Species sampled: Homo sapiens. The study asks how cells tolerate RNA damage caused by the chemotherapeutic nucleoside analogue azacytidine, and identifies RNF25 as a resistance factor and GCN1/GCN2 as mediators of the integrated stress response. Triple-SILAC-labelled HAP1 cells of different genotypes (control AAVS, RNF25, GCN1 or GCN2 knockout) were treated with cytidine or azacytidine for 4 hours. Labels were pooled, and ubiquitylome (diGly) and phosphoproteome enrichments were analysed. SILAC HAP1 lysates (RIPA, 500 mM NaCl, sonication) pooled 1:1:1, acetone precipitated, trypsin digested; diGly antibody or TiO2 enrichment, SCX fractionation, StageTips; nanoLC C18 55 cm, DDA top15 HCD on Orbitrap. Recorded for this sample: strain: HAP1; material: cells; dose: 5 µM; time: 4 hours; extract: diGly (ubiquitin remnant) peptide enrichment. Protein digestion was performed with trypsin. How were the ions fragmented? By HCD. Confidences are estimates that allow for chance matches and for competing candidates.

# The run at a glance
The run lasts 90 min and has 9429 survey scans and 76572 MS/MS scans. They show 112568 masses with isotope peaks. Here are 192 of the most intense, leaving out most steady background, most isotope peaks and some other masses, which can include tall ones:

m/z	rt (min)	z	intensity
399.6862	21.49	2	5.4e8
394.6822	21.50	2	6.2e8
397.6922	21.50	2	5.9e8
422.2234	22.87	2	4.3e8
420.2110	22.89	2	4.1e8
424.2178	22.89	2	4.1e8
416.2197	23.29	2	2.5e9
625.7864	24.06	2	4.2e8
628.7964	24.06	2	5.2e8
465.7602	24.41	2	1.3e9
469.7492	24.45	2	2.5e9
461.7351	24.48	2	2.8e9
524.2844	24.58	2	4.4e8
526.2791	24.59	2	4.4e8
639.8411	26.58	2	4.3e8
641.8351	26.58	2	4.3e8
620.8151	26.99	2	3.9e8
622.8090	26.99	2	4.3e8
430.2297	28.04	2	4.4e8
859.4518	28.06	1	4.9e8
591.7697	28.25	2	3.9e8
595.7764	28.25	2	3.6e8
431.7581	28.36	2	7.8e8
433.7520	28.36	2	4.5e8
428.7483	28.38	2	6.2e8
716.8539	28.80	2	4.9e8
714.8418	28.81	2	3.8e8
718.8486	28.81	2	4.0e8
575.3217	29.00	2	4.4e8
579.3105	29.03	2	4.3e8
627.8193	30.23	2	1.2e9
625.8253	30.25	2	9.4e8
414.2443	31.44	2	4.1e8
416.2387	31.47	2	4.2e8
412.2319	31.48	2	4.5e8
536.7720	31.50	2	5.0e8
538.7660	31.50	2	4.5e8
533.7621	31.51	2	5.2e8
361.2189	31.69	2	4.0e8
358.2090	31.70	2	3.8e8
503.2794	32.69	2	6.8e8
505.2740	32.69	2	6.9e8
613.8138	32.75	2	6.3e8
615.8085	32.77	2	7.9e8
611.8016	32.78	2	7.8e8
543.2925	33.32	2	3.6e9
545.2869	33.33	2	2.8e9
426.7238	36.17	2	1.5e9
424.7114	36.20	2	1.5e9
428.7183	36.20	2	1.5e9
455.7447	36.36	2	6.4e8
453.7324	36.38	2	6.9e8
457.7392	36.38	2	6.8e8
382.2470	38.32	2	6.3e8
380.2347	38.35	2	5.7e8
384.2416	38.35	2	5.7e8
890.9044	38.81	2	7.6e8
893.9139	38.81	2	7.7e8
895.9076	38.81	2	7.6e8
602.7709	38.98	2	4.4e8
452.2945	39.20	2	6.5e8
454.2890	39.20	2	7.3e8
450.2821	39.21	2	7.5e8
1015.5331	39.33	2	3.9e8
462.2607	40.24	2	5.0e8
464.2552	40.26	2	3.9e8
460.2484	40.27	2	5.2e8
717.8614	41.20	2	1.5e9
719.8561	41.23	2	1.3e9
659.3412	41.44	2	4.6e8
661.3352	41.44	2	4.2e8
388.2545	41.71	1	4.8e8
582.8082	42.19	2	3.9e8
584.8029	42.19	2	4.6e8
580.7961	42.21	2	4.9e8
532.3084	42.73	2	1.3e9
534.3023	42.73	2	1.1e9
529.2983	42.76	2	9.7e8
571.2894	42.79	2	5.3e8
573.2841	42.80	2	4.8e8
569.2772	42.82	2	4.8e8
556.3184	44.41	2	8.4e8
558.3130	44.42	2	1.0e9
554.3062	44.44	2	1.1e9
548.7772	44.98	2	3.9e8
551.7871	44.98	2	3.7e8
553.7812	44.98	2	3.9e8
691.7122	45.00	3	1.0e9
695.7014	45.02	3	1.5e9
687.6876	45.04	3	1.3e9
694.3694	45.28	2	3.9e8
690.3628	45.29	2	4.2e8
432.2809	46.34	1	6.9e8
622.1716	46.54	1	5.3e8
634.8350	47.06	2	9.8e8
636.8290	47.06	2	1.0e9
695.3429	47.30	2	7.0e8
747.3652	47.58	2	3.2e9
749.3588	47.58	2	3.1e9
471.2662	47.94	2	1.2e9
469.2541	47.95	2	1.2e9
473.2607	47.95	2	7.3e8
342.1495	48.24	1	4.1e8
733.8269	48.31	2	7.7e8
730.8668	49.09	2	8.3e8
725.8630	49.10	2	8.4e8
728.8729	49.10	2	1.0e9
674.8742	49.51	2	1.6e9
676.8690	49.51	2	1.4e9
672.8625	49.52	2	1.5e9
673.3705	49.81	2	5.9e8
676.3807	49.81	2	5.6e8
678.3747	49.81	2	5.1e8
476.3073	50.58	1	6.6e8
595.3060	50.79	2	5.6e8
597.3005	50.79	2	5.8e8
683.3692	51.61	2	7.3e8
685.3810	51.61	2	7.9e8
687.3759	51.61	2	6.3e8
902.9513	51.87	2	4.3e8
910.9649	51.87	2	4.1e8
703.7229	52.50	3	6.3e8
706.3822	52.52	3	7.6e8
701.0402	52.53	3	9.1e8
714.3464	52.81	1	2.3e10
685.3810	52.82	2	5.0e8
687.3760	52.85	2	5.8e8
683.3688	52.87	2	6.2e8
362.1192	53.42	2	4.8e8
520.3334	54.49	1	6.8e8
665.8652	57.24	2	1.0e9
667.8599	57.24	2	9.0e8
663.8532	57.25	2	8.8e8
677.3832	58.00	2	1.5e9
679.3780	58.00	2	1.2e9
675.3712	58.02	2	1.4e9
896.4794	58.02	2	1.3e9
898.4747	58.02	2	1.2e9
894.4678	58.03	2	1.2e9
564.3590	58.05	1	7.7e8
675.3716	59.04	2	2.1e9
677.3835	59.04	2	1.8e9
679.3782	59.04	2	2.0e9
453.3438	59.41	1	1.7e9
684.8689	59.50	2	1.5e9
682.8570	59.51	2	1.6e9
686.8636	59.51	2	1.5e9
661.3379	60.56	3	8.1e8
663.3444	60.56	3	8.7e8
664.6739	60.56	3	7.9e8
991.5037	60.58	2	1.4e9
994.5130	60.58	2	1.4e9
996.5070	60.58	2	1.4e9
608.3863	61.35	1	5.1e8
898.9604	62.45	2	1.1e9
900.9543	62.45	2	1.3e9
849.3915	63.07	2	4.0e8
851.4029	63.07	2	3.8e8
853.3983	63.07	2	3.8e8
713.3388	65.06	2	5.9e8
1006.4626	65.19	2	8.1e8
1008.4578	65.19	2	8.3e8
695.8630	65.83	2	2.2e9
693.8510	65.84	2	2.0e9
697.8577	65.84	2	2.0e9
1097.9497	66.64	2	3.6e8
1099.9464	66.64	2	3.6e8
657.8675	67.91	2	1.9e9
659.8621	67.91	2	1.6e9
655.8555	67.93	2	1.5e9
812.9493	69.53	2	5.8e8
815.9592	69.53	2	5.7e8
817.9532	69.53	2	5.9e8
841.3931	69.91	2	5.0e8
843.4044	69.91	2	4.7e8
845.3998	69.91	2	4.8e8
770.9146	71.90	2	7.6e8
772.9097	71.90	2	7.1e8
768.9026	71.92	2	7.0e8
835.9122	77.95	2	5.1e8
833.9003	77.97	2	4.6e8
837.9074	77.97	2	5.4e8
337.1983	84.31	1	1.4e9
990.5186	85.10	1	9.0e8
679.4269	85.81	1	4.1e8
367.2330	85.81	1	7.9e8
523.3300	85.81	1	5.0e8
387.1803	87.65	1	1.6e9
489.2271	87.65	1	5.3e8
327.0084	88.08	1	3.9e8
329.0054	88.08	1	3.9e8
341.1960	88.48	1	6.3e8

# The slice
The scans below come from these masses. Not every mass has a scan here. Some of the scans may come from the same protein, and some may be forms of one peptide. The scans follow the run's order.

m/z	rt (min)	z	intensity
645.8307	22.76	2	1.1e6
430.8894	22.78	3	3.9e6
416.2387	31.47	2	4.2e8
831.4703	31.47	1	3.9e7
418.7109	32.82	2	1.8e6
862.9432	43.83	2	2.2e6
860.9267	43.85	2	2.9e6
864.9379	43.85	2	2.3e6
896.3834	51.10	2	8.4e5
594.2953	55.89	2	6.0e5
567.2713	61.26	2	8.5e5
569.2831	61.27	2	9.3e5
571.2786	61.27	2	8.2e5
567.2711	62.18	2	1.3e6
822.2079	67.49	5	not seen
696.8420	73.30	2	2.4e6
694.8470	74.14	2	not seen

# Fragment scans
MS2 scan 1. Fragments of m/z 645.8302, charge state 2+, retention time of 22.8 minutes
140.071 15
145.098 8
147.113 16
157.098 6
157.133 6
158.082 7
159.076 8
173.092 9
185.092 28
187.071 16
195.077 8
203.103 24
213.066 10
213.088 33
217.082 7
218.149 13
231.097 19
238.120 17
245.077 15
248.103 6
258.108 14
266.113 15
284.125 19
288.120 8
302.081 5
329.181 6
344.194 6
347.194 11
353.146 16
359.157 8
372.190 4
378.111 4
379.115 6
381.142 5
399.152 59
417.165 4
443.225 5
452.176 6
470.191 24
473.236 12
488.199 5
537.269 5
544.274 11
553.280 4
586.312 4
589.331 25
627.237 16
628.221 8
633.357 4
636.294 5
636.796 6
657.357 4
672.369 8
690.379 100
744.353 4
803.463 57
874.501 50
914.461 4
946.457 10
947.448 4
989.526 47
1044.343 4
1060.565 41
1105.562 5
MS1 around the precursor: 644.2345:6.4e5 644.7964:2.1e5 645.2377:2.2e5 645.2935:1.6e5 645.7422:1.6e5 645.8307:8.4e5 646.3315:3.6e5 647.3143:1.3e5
Fragment ions: y1 (147.113); y2 (218.149); y3 (347.194); y4 (589.331); y5 (690.379); y6 (803.463); y7 (874.501); y8 (989.526); y9 (1060.565); b2 (231.097); b4 (417.165); b5 (488.199); y3-H2O (329.181); y5-H2O (672.369); b2-H2O (213.088); b3-H2O (284.125); b4-H2O (399.152); b5-H2O (470.191); a2 (203.103); int(TA-CO) (145.098); int(AD-CO) (159.076); int(TA) (173.092); int(AD) (187.071); int(ADA) (258.108); int(TAD) (288.120); int(TK(gg)) (344.194); int(TADA) (359.157); int(K(gg)E) (372.190); int(K(gg)EA) (443.225); int(TK(gg)E) (473.236); int(TK(gg)EA) (544.274)
Best candidate: ETADAITK(gg)EAK
Assignment confidence: 99%
Source protein: Receptor expression-enhancing protein 5 (REEP5, Q00765)

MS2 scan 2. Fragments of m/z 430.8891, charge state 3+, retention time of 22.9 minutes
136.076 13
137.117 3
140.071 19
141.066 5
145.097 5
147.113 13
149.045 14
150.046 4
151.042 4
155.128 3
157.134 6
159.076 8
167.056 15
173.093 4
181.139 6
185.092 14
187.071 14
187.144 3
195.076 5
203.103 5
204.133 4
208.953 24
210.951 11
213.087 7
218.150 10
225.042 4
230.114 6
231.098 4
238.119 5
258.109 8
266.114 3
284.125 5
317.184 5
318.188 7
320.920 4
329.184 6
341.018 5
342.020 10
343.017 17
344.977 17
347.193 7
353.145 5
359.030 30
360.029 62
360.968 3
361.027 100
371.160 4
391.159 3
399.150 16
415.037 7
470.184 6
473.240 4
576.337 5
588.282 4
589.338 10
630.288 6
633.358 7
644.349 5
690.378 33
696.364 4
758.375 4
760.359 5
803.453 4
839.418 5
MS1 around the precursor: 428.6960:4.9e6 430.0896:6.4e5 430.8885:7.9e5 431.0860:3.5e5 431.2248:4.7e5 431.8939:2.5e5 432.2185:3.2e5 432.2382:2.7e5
The same neutral mass as scan 1, in a different charge state and at about the same time. The peaks in common include that scan's b2, y1, y2, y3 and y5.
Fragment ions: y1 (147.113); y2 (218.150); y3 (347.193); y5 (690.378); b2 (231.098); y3-H2O (329.184); b2-H2O (213.087); b3-H2O (284.125); b4-H2O (399.150); b5-H2O (470.184); a2 (203.103)
Best candidate: ETADAITK(gg)EAK
Assignment confidence: 99%
Source protein: Receptor expression-enhancing protein 5 (REEP5, Q00765)

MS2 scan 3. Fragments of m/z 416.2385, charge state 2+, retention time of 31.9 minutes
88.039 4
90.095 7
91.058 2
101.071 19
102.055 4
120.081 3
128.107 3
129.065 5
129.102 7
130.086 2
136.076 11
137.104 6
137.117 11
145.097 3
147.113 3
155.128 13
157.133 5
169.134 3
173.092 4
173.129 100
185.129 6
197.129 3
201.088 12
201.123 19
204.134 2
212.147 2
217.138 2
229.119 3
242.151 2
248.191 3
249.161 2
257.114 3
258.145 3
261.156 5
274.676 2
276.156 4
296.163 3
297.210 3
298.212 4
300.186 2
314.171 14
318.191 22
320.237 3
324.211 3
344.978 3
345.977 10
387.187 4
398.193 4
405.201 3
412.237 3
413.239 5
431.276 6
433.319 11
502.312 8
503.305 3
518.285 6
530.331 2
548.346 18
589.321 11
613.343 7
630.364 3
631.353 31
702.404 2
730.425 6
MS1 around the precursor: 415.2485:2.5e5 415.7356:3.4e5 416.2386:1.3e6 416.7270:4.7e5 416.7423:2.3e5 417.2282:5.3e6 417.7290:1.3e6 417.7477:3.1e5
Fragment ions: y1 (147.113); y2 (276.156); y3 (405.201); y4 (518.285); y5 (589.321); y6 (702.404); b2 (129.065); b3 (242.151); y1-H2O (129.102); y1-NH3 (130.086); y2-H2O (258.145); y3-H2O (387.187); a2 (101.071); imm E (102.055)
Best candidate: GALALEEK with an M+1 precursor
Assignment confidence: 90%

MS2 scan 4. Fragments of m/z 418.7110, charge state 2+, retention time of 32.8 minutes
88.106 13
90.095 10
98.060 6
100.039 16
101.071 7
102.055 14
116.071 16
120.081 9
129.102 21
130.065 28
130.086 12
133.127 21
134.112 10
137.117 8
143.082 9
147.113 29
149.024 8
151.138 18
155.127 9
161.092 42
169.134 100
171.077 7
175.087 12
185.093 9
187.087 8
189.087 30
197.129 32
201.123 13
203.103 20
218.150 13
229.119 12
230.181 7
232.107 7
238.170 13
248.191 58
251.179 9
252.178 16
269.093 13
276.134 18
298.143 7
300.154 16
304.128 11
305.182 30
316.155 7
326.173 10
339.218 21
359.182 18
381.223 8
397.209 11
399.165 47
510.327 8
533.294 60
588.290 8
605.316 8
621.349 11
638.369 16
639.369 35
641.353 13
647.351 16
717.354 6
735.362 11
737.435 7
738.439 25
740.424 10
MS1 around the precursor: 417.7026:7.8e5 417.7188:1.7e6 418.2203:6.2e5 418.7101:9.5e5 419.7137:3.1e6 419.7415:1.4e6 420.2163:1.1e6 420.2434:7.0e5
Fragment ions: y1 (151.138); y6 (735.362); y1-H2O (133.127); y1-NH3 (134.112); y6-H2O (717.354); y6-H2O++ (359.182); b2-H2O (197.129)
Best candidate: TLGC[+125.0477]ADK[+4.0251]
Assignment confidence: 35%
Next best: TSPYPGSK 10%
Source protein: Spermatogenesis-associated protein 31E1 (SPATA31E1, Q6ZUB1), if the peptide is right

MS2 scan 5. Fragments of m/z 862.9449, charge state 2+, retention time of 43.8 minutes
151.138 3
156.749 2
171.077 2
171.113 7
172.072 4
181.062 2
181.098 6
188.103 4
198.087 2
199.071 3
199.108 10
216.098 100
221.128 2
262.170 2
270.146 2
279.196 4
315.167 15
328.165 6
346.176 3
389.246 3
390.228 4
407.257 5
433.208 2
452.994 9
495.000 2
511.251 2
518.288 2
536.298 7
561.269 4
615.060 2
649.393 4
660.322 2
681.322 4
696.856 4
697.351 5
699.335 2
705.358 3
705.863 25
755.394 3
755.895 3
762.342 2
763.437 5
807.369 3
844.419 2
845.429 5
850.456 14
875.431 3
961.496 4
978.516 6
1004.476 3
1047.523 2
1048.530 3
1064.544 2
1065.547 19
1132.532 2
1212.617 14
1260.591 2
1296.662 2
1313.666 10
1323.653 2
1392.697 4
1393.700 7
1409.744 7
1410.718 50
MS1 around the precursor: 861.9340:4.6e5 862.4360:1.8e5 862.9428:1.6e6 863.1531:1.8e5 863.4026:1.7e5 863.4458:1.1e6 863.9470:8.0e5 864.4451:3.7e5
Fragment ions: y1 (151.138); y2 (279.196); y3 (407.257); y4 (536.298); y7 (850.456); y8 (978.516); y9 (1065.547); y10 (1212.617); y11 (1313.666); y12 (1410.718); y12++ (705.863); y13++ (755.394); b2 (216.098); b3 (315.167); b8 (875.431); y2-NH3 (262.170); y3-H2O (389.246); y3-NH3 (390.228); y4-H2O (518.288); y8-NH3 (961.496); y9-NH3 (1048.530); y12-H2O (1392.697); y12-NH3 (1393.700); y12-H2O++ (696.856); y12-NH3++ (697.351); b2-H2O (198.087); b2-NH3 (199.071); a2 (188.103); int(PT-CO) (171.113); int(PT-H2O) (181.098); int(PT) (199.108); int(PTF-H2O) (328.165); int(PTF) (346.176); int(PTFS) (433.208); int(PTFSQ) (561.269); y13++ isotope (755.895)
Best candidate: TNVPTFSQSNLEQQK(+4)
Assignment confidence: 99%
Source protein: S100P-binding protein (S100PBP, Q96BU1)

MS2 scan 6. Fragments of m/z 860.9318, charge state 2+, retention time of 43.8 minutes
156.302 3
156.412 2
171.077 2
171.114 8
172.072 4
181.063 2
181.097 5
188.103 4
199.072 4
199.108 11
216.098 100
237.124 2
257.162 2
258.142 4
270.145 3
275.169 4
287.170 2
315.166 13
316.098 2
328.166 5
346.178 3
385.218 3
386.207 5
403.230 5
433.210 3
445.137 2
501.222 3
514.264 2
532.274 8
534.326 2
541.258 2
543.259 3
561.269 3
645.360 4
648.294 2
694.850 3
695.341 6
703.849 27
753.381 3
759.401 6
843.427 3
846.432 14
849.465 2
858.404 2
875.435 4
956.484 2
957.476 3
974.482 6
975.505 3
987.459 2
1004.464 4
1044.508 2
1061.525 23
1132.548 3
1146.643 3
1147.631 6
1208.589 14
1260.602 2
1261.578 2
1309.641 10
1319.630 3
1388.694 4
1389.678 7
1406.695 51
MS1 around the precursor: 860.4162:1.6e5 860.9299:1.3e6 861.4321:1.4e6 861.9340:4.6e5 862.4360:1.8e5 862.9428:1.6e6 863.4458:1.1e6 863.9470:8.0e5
Relative to scan 5, the neutral mass is about 4.03 Da lighter. Shared peaks include that scan's b2, b3 and b8. Shifted by that mass: that scan's y2 to 275.169, y3 to 403.230, y4 to 532.274, y7 to 846.432, y8 to 974.482.
Fragment ions: y2 (275.169); y3 (403.230); y4 (532.274); y5 (645.360); y6 (759.401); y7 (846.432); y8 (974.482); y9 (1061.525); y10 (1208.589); y11 (1309.641); y12 (1406.695); y12++ (703.849); y13++ (753.381); b2 (216.098); b3 (315.166); b8 (875.435); y2-H2O (257.162); y2-NH3 (258.142); y3-H2O (385.218); y3-NH3 (386.207); y4-H2O (514.264); y8-H2O (956.484); y12-H2O (1388.694); y12-NH3 (1389.678); y12-H2O++ (694.850); y12-NH3++ (695.341); b2-NH3 (199.072); b8-NH3 (858.404); a2 (188.103); a3 (287.170); int(PT-CO) (171.114); int(PT-H2O) (181.097); int(PT) (199.108); int(PTF-H2O) (328.166); int(PTF) (346.178); int(PTFS) (433.210); int(PTFSQ) (561.269)
Best candidate: TNVPTFSQSNLEQQK
Assignment confidence: 99%
Source protein: S100P-binding protein (S100PBP, Q96BU1)

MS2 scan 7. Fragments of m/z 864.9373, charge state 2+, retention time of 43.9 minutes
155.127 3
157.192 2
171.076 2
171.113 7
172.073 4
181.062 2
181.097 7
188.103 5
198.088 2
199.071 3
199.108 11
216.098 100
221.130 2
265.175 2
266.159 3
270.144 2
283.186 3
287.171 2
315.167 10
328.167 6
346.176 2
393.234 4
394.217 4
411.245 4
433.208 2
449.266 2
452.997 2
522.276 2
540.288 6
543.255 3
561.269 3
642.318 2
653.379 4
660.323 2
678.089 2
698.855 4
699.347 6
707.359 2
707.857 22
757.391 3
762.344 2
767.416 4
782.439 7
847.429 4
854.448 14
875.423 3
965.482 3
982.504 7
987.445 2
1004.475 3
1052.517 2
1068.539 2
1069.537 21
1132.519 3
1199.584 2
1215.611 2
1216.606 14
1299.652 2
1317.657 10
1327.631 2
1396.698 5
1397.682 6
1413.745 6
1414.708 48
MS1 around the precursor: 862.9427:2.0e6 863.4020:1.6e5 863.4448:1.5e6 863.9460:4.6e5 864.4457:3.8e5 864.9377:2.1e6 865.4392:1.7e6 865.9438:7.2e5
Compared with scan 6, the neutral mass is about 8.01 Da heavier. Shared peaks include scan 6's b2, b3 and b8. Shifted by that mass: scan 6's y2 to 283.186, y3 to 411.245, y4 to 540.288, y6 to 767.416, y7 to 854.448.
Fragment ions: y1 (155.127); y2 (283.186); y3 (411.245); y4 (540.288); y6 (767.416); y7 (854.448); y8 (982.504); y9 (1069.537); y10 (1216.606); y11 (1317.657); y12 (1414.708); y12++ (707.857); y13++ (757.391); b2 (216.098); b3 (315.167); b8 (875.423); y2-H2O (265.175); y2-NH3 (266.159); y3-H2O (393.234); y3-NH3 (394.217); y4-H2O (522.276); y8-NH3 (965.482); y9-NH3 (1052.517); y10-NH3 (1199.584); y11-H2O (1299.652); y12-H2O (1396.698); y12-NH3 (1397.682); y12-H2O++ (698.855); y12-NH3++ (699.347); b2-H2O (198.088); b2-NH3 (199.071); a2 (188.103); a3 (287.171); a8 (847.429); int(PT-CO) (171.113); int(PT-H2O) (181.097); int(PT) (199.108); int(PTF-H2O) (328.167); int(PTF) (346.176); int(PTFS) (433.208); int(PTFSQ) (561.269)
Best candidate: TNVPTFSQSNLEQQK(+8)
Assignment confidence: 99%
Source protein: S100P-binding protein (S100PBP, Q96BU1)

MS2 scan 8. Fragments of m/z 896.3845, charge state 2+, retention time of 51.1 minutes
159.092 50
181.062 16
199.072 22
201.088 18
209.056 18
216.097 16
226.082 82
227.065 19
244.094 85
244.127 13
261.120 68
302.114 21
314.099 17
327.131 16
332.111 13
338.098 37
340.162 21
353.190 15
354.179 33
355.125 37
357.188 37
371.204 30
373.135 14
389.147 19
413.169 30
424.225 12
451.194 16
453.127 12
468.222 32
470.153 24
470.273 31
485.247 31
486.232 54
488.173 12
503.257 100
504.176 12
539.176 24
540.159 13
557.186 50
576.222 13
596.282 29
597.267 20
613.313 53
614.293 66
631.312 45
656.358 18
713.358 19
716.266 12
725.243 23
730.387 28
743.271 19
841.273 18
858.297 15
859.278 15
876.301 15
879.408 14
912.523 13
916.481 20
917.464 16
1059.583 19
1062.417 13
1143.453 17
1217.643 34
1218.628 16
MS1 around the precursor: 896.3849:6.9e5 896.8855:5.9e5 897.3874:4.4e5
Fragment ions: y2 (261.120); y3 (503.257); y4 (631.312); y5 (730.387); b2 (244.094); b3 (373.135); b7 (876.301); y3-H2O (485.247); y3-NH3 (486.232); y4-NH3 (614.293); y5-NH3 (713.358); b2-H2O (226.082); b2-NH3 (227.065); b3-H2O (355.125); b4-H2O (470.153); b5-H2O (557.186); b6-H2O (743.271); b7-H2O (858.297); b7-NH3 (859.278); b9-H2O (1143.453); a2 (216.097); int(WD) (302.114); int(EDS-H2O) (314.099); int(EDS) (332.111); int(K(gg)N) (357.188); int(QK(gg)) (371.204); int(DSW) (389.147); int(VQK(gg)) (470.273); int(DSWD) (504.176); imm W (159.092)
Best candidate: ENEDSWDWVQK(gg)NQ
Assignment confidence: 99%
Source protein: Integrin alpha-9 (ITGA9, Q13797)

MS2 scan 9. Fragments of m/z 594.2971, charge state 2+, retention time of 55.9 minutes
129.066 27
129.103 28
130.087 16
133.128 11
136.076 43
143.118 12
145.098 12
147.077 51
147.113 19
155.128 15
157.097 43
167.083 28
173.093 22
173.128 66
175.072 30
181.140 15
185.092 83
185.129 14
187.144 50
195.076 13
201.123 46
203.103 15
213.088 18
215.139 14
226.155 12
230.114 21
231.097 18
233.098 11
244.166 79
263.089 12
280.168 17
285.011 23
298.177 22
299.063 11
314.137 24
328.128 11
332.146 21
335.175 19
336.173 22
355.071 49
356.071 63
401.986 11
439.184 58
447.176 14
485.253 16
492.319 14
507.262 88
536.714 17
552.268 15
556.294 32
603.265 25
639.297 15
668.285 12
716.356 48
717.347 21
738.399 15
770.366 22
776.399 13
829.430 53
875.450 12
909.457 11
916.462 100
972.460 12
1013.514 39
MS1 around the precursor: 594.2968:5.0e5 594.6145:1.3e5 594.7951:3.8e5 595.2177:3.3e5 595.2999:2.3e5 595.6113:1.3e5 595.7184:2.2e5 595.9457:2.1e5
Fragment ions: y1 (147.113); y2 (244.166); y4 (603.265); y5 (716.356); y6 (829.430); y7 (916.462); y8 (1013.514); y8++ (507.262); b2 (175.072); y1-H2O (129.103); y1-NH3 (130.087); y2-H2O (226.155); a2 (147.077); int(PSI-H2O) (280.168); int(PSI) (298.177)
Best candidate: SSPSIIC[+125.0477]MPK
Assignment confidence: 90%
Source protein: CCR4-NOT transcription complex subunit 2 (CNOT2, Q9NZN8)

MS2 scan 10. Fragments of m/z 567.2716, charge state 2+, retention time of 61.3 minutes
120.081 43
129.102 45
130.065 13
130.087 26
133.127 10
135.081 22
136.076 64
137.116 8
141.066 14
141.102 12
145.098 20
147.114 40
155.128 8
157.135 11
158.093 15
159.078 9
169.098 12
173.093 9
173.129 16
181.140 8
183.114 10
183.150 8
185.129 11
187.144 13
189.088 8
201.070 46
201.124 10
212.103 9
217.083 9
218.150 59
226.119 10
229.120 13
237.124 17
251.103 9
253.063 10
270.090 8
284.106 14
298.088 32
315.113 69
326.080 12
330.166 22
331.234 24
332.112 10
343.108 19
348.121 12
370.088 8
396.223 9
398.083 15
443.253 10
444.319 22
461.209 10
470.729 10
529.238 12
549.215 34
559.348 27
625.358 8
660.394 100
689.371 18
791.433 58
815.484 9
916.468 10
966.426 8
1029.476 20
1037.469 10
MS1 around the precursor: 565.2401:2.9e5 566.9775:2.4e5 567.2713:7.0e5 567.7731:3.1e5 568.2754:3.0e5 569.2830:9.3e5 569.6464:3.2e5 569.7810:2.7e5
Fragment ions: y1 (147.114); y2 (218.150); y3 (331.234); y4 (444.319); y5 (559.348); y6 (660.394); y7 (791.433); y7++ (396.223); b2 (343.108); y1-H2O (129.102); y1-NH3 (130.087); y2-NH3 (201.124); b2-NH3 (326.080); a2 (315.113); int(TDL) (330.166); int(MTD) (348.121); int(TDLL) (443.253); int(MTDL) (461.209)
Best candidate: NC[+125.0477]MTDLLAK
Assignment confidence: 90%
Source protein: Receptor expression-enhancing protein 5 (REEP5, Q00765)

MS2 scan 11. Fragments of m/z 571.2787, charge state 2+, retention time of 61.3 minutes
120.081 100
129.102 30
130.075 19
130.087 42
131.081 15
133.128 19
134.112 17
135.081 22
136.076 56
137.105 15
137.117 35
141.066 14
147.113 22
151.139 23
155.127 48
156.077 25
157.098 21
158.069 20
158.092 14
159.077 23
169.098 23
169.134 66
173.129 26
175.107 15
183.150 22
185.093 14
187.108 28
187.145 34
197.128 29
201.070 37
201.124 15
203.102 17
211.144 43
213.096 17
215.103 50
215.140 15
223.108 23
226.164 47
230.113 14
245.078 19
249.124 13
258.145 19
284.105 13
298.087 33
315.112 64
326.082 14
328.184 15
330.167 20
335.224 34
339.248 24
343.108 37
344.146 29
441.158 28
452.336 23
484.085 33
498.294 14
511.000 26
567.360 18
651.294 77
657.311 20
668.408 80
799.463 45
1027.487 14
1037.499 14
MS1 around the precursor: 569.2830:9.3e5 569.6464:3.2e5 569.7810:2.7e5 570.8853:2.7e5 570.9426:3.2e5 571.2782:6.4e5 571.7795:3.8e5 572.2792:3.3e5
Against scan 10, this peptide measures about 8.01 Da heavier. Shared peaks include scan 10's b2. Moved by the same mass: scan 10's y1 to 155.127, y2 to 226.164, y3 to 339.248, y4 to 452.336, y5 to 567.360.
Fragment ions: y1 (155.127); y2 (226.164); y3 (339.248); y4 (452.336); y5 (567.360); y6 (668.408); b2 (343.108); y1-H2O (137.117); b2-NH3 (326.082); a2 (315.112); int(TDL) (330.167)
Best candidate: NC[+125.0477]MTDLLAK[+8.0142]
Assignment confidence: 90%
Source protein: Receptor expression-enhancing protein 5 (REEP5, Q00765)

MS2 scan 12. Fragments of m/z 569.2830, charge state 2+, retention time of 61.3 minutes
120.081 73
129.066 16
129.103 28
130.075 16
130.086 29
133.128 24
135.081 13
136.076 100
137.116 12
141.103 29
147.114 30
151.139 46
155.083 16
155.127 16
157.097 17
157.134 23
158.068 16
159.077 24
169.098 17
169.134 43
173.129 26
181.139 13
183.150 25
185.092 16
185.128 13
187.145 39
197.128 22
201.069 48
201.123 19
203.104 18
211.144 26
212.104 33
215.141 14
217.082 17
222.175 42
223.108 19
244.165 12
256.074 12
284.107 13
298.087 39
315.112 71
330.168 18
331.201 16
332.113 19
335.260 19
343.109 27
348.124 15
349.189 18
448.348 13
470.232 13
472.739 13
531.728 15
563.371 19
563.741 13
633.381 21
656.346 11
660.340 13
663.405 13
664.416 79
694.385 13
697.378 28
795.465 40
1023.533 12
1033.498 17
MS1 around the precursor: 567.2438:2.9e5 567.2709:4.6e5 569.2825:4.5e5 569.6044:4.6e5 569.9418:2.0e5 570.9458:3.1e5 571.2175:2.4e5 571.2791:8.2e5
Compared with scan 10, this peptide measures about 4.02 Da heavier. Shared peaks include that scan's b2. Shifted by that mass: that scan's y1 to 151.139, y2 to 222.175, y3 to 335.260, y4 to 448.348, y5 to 563.371.
Fragment ions: y1 (151.139); y2 (222.175); y3 (335.260); y4 (448.348); y5 (563.371); y6 (664.416); y7 (795.465); y8 (1023.533); b2 (343.109); y1-H2O (133.128); a2 (315.112); int(TDL) (330.168); int(MTD) (348.124)
Best candidate: NC[+125.0477]MTDLLAK[+4.0251]
Assignment confidence: 90%
Source protein: Receptor expression-enhancing protein 5 (REEP5, Q00765)

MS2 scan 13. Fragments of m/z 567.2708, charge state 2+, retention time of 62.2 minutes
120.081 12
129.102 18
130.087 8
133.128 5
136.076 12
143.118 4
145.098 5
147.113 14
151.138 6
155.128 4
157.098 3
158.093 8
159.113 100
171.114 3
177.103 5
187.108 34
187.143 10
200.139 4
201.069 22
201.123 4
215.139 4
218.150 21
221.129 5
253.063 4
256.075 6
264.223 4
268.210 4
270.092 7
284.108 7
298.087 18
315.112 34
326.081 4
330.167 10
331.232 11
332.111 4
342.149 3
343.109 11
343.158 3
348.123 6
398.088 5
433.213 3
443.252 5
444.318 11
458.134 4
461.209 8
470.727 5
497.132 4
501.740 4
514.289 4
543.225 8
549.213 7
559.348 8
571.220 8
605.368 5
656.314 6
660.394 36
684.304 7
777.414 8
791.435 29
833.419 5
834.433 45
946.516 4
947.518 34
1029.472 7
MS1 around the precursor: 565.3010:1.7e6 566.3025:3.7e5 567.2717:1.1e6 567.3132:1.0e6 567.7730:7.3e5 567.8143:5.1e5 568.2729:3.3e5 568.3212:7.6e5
The same precursor as scan 10. The peaks in common include scan 10's b2, y1, y2, y3, y4, y5, y6 and y7.
Fragment ions: y1 (147.113); y2 (218.150); y3 (331.232); y4 (444.318); y5 (559.348); y6 (660.394); y7 (791.435); b2 (343.109); y1-H2O (129.102); y1-NH3 (130.087); y2-H2O (200.139); y2-NH3 (201.123); y8-NH3++ (501.740); b2-NH3 (326.081); a2 (315.112); int(TDL) (330.167); int(MTD) (348.123); int(TDLL) (443.252); int(MTDL) (461.209)
Best candidate: NC[+125.0477]MTDLLAK
Assignment confidence: 90%
Source protein: Receptor expression-enhancing protein 5 (REEP5, Q00765)

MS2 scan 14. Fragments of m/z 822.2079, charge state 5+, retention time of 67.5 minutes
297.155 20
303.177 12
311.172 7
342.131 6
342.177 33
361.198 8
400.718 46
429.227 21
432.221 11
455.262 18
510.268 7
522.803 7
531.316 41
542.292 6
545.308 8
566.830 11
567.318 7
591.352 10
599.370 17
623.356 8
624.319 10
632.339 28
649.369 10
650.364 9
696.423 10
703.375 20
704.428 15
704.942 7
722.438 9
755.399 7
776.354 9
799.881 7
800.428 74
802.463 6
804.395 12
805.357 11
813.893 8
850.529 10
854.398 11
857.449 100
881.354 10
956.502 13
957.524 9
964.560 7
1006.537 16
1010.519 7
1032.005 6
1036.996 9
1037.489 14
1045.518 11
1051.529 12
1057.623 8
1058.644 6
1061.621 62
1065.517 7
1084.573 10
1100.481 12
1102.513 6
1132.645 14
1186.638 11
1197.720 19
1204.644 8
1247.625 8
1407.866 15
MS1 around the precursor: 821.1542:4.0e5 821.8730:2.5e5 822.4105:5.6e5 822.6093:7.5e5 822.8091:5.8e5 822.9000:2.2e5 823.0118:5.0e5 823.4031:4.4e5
Fragment ions: no assignments
Best candidate: no confident match

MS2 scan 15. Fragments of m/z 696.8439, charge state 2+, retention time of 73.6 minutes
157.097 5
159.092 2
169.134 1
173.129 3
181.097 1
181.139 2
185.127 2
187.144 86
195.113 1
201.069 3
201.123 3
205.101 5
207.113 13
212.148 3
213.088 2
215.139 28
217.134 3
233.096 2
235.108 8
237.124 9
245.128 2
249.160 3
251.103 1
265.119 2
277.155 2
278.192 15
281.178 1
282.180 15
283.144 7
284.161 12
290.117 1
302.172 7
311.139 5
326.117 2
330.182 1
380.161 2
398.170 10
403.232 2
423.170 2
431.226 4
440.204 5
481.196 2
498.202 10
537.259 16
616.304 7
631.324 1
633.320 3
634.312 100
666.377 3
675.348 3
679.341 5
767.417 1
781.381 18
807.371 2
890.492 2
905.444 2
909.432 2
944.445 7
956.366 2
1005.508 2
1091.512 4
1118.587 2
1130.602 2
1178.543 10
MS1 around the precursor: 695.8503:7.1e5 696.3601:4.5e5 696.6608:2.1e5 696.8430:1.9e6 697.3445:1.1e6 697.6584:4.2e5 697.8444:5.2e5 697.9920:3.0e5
Fragment ions: y2 (212.148); y3 (440.204); y4 (537.259); y5 (634.312); y6 (781.381); y7 (944.445); y8 (1091.512); y9 (1178.543); b2 (215.139); b3 (302.172); b3-H2O (284.161); b4-H2O (431.226); a2 (187.144); int(LS-CO) (173.129); int(PP) (195.113); int(LS) (201.123); int(SF-CO) (207.113); int(FP-CO) (217.134); int(SF) (235.108); int(FP) (245.128); int(FY-CO) (283.144); int(FY) (311.139); int(PC[+125.0477]) (326.117); int(SFY-H2O) (380.161); int(SFY) (398.170); int(PPC[+125.0477]) (423.170)
Best candidate: TLSFYFPPC[+125.0477]GK[+8.0142]
Assignment confidence: 90%
Source protein: ATP-binding cassette sub-family F member 2 (ABCF2, Q9UG63)

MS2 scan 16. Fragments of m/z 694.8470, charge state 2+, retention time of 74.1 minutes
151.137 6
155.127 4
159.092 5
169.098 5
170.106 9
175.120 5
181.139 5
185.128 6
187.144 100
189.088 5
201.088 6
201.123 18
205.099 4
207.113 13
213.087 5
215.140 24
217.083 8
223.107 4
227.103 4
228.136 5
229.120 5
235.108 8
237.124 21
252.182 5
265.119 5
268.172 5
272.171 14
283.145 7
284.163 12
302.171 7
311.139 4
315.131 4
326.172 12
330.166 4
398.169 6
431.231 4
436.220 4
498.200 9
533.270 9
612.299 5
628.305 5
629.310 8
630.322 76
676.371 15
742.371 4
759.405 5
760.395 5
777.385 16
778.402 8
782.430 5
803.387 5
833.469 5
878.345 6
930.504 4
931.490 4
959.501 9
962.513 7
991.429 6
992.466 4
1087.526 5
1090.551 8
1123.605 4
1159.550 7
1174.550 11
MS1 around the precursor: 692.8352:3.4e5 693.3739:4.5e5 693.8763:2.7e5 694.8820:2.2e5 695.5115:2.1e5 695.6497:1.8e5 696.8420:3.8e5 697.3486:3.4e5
Against scan 15, this peptide measures about 3.99 Da lighter. Shared peaks include that scan's b2 and b3. Moved by the same mass: scan 15's y3 to 436.220, y4 to 533.270, y5 to 630.322, y6 to 777.385, y8 to 1087.526.
Fragment ions: y1 (151.137); y3 (436.220); y4 (533.270); y5 (630.322); y6 (777.385); y8 (1087.526); y9 (1174.550); b2 (215.140); b3 (302.171); b5 (612.299); b3-H2O (284.163); b4-H2O (431.231); a2 (187.144); int(LS) (201.123); int(SF-CO) (207.113); int(SF) (235.108); int(FY-CO) (283.145); int(FY) (311.139); int(SFY) (398.169)
Best candidate: TLSFYFPPC[+125.0477]GK[+4.0251]
Assignment confidence: 85%
Source protein: ATP-binding cassette sub-family F member 2 (ABCF2, Q9UG63)

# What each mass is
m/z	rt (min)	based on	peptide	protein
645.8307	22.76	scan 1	ETADAITK(gg)EAK	REEP5
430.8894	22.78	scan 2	ETADAITK(gg)EAK	REEP5
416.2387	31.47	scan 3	GALALEEK with an M+1 precursor	-
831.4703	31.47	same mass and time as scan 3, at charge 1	GALALEEK with an M+1 precursor	-
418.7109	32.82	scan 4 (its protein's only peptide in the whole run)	TLGC[+125.0477]ADK[+4.0251] (only a guess)	SPATA31E1, if the peptide is right (rests on one peptide)
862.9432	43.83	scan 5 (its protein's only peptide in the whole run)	TNVPTFSQSNLEQQK(+4)	S100PBP (rests on one peptide)
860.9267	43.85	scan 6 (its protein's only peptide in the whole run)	TNVPTFSQSNLEQQK	S100PBP (rests on one peptide)
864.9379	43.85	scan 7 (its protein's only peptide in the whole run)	TNVPTFSQSNLEQQK(+8)	S100PBP (rests on one peptide)
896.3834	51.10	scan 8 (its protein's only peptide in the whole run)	ENEDSWDWVQK(gg)NQ	ITGA9 (rests on one peptide)
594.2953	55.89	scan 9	SSPSIIC[+125.0477]MPK	CNOT2
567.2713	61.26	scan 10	NC[+125.0477]MTDLLAK	REEP5
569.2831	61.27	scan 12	NC[+125.0477]MTDLLAK[+4.0251]	REEP5
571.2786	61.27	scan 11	NC[+125.0477]MTDLLAK[+8.0142]	REEP5
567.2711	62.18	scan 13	NC[+125.0477]MTDLLAK	REEP5
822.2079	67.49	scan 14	unlabelled	-
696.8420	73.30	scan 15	TLSFYFPPC[+125.0477]GK[+8.0142]	ABCF2
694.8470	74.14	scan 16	TLSFYFPPC[+125.0477]GK[+4.0251]	ABCF2

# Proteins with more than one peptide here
- Scans 1, 2, 10, 11, 12 and 13: 2 peptides of Receptor expression-enhancing protein 5 (REEP5, Q00765). These scans cover residues 17-25 and 165-175 of its 189 residues.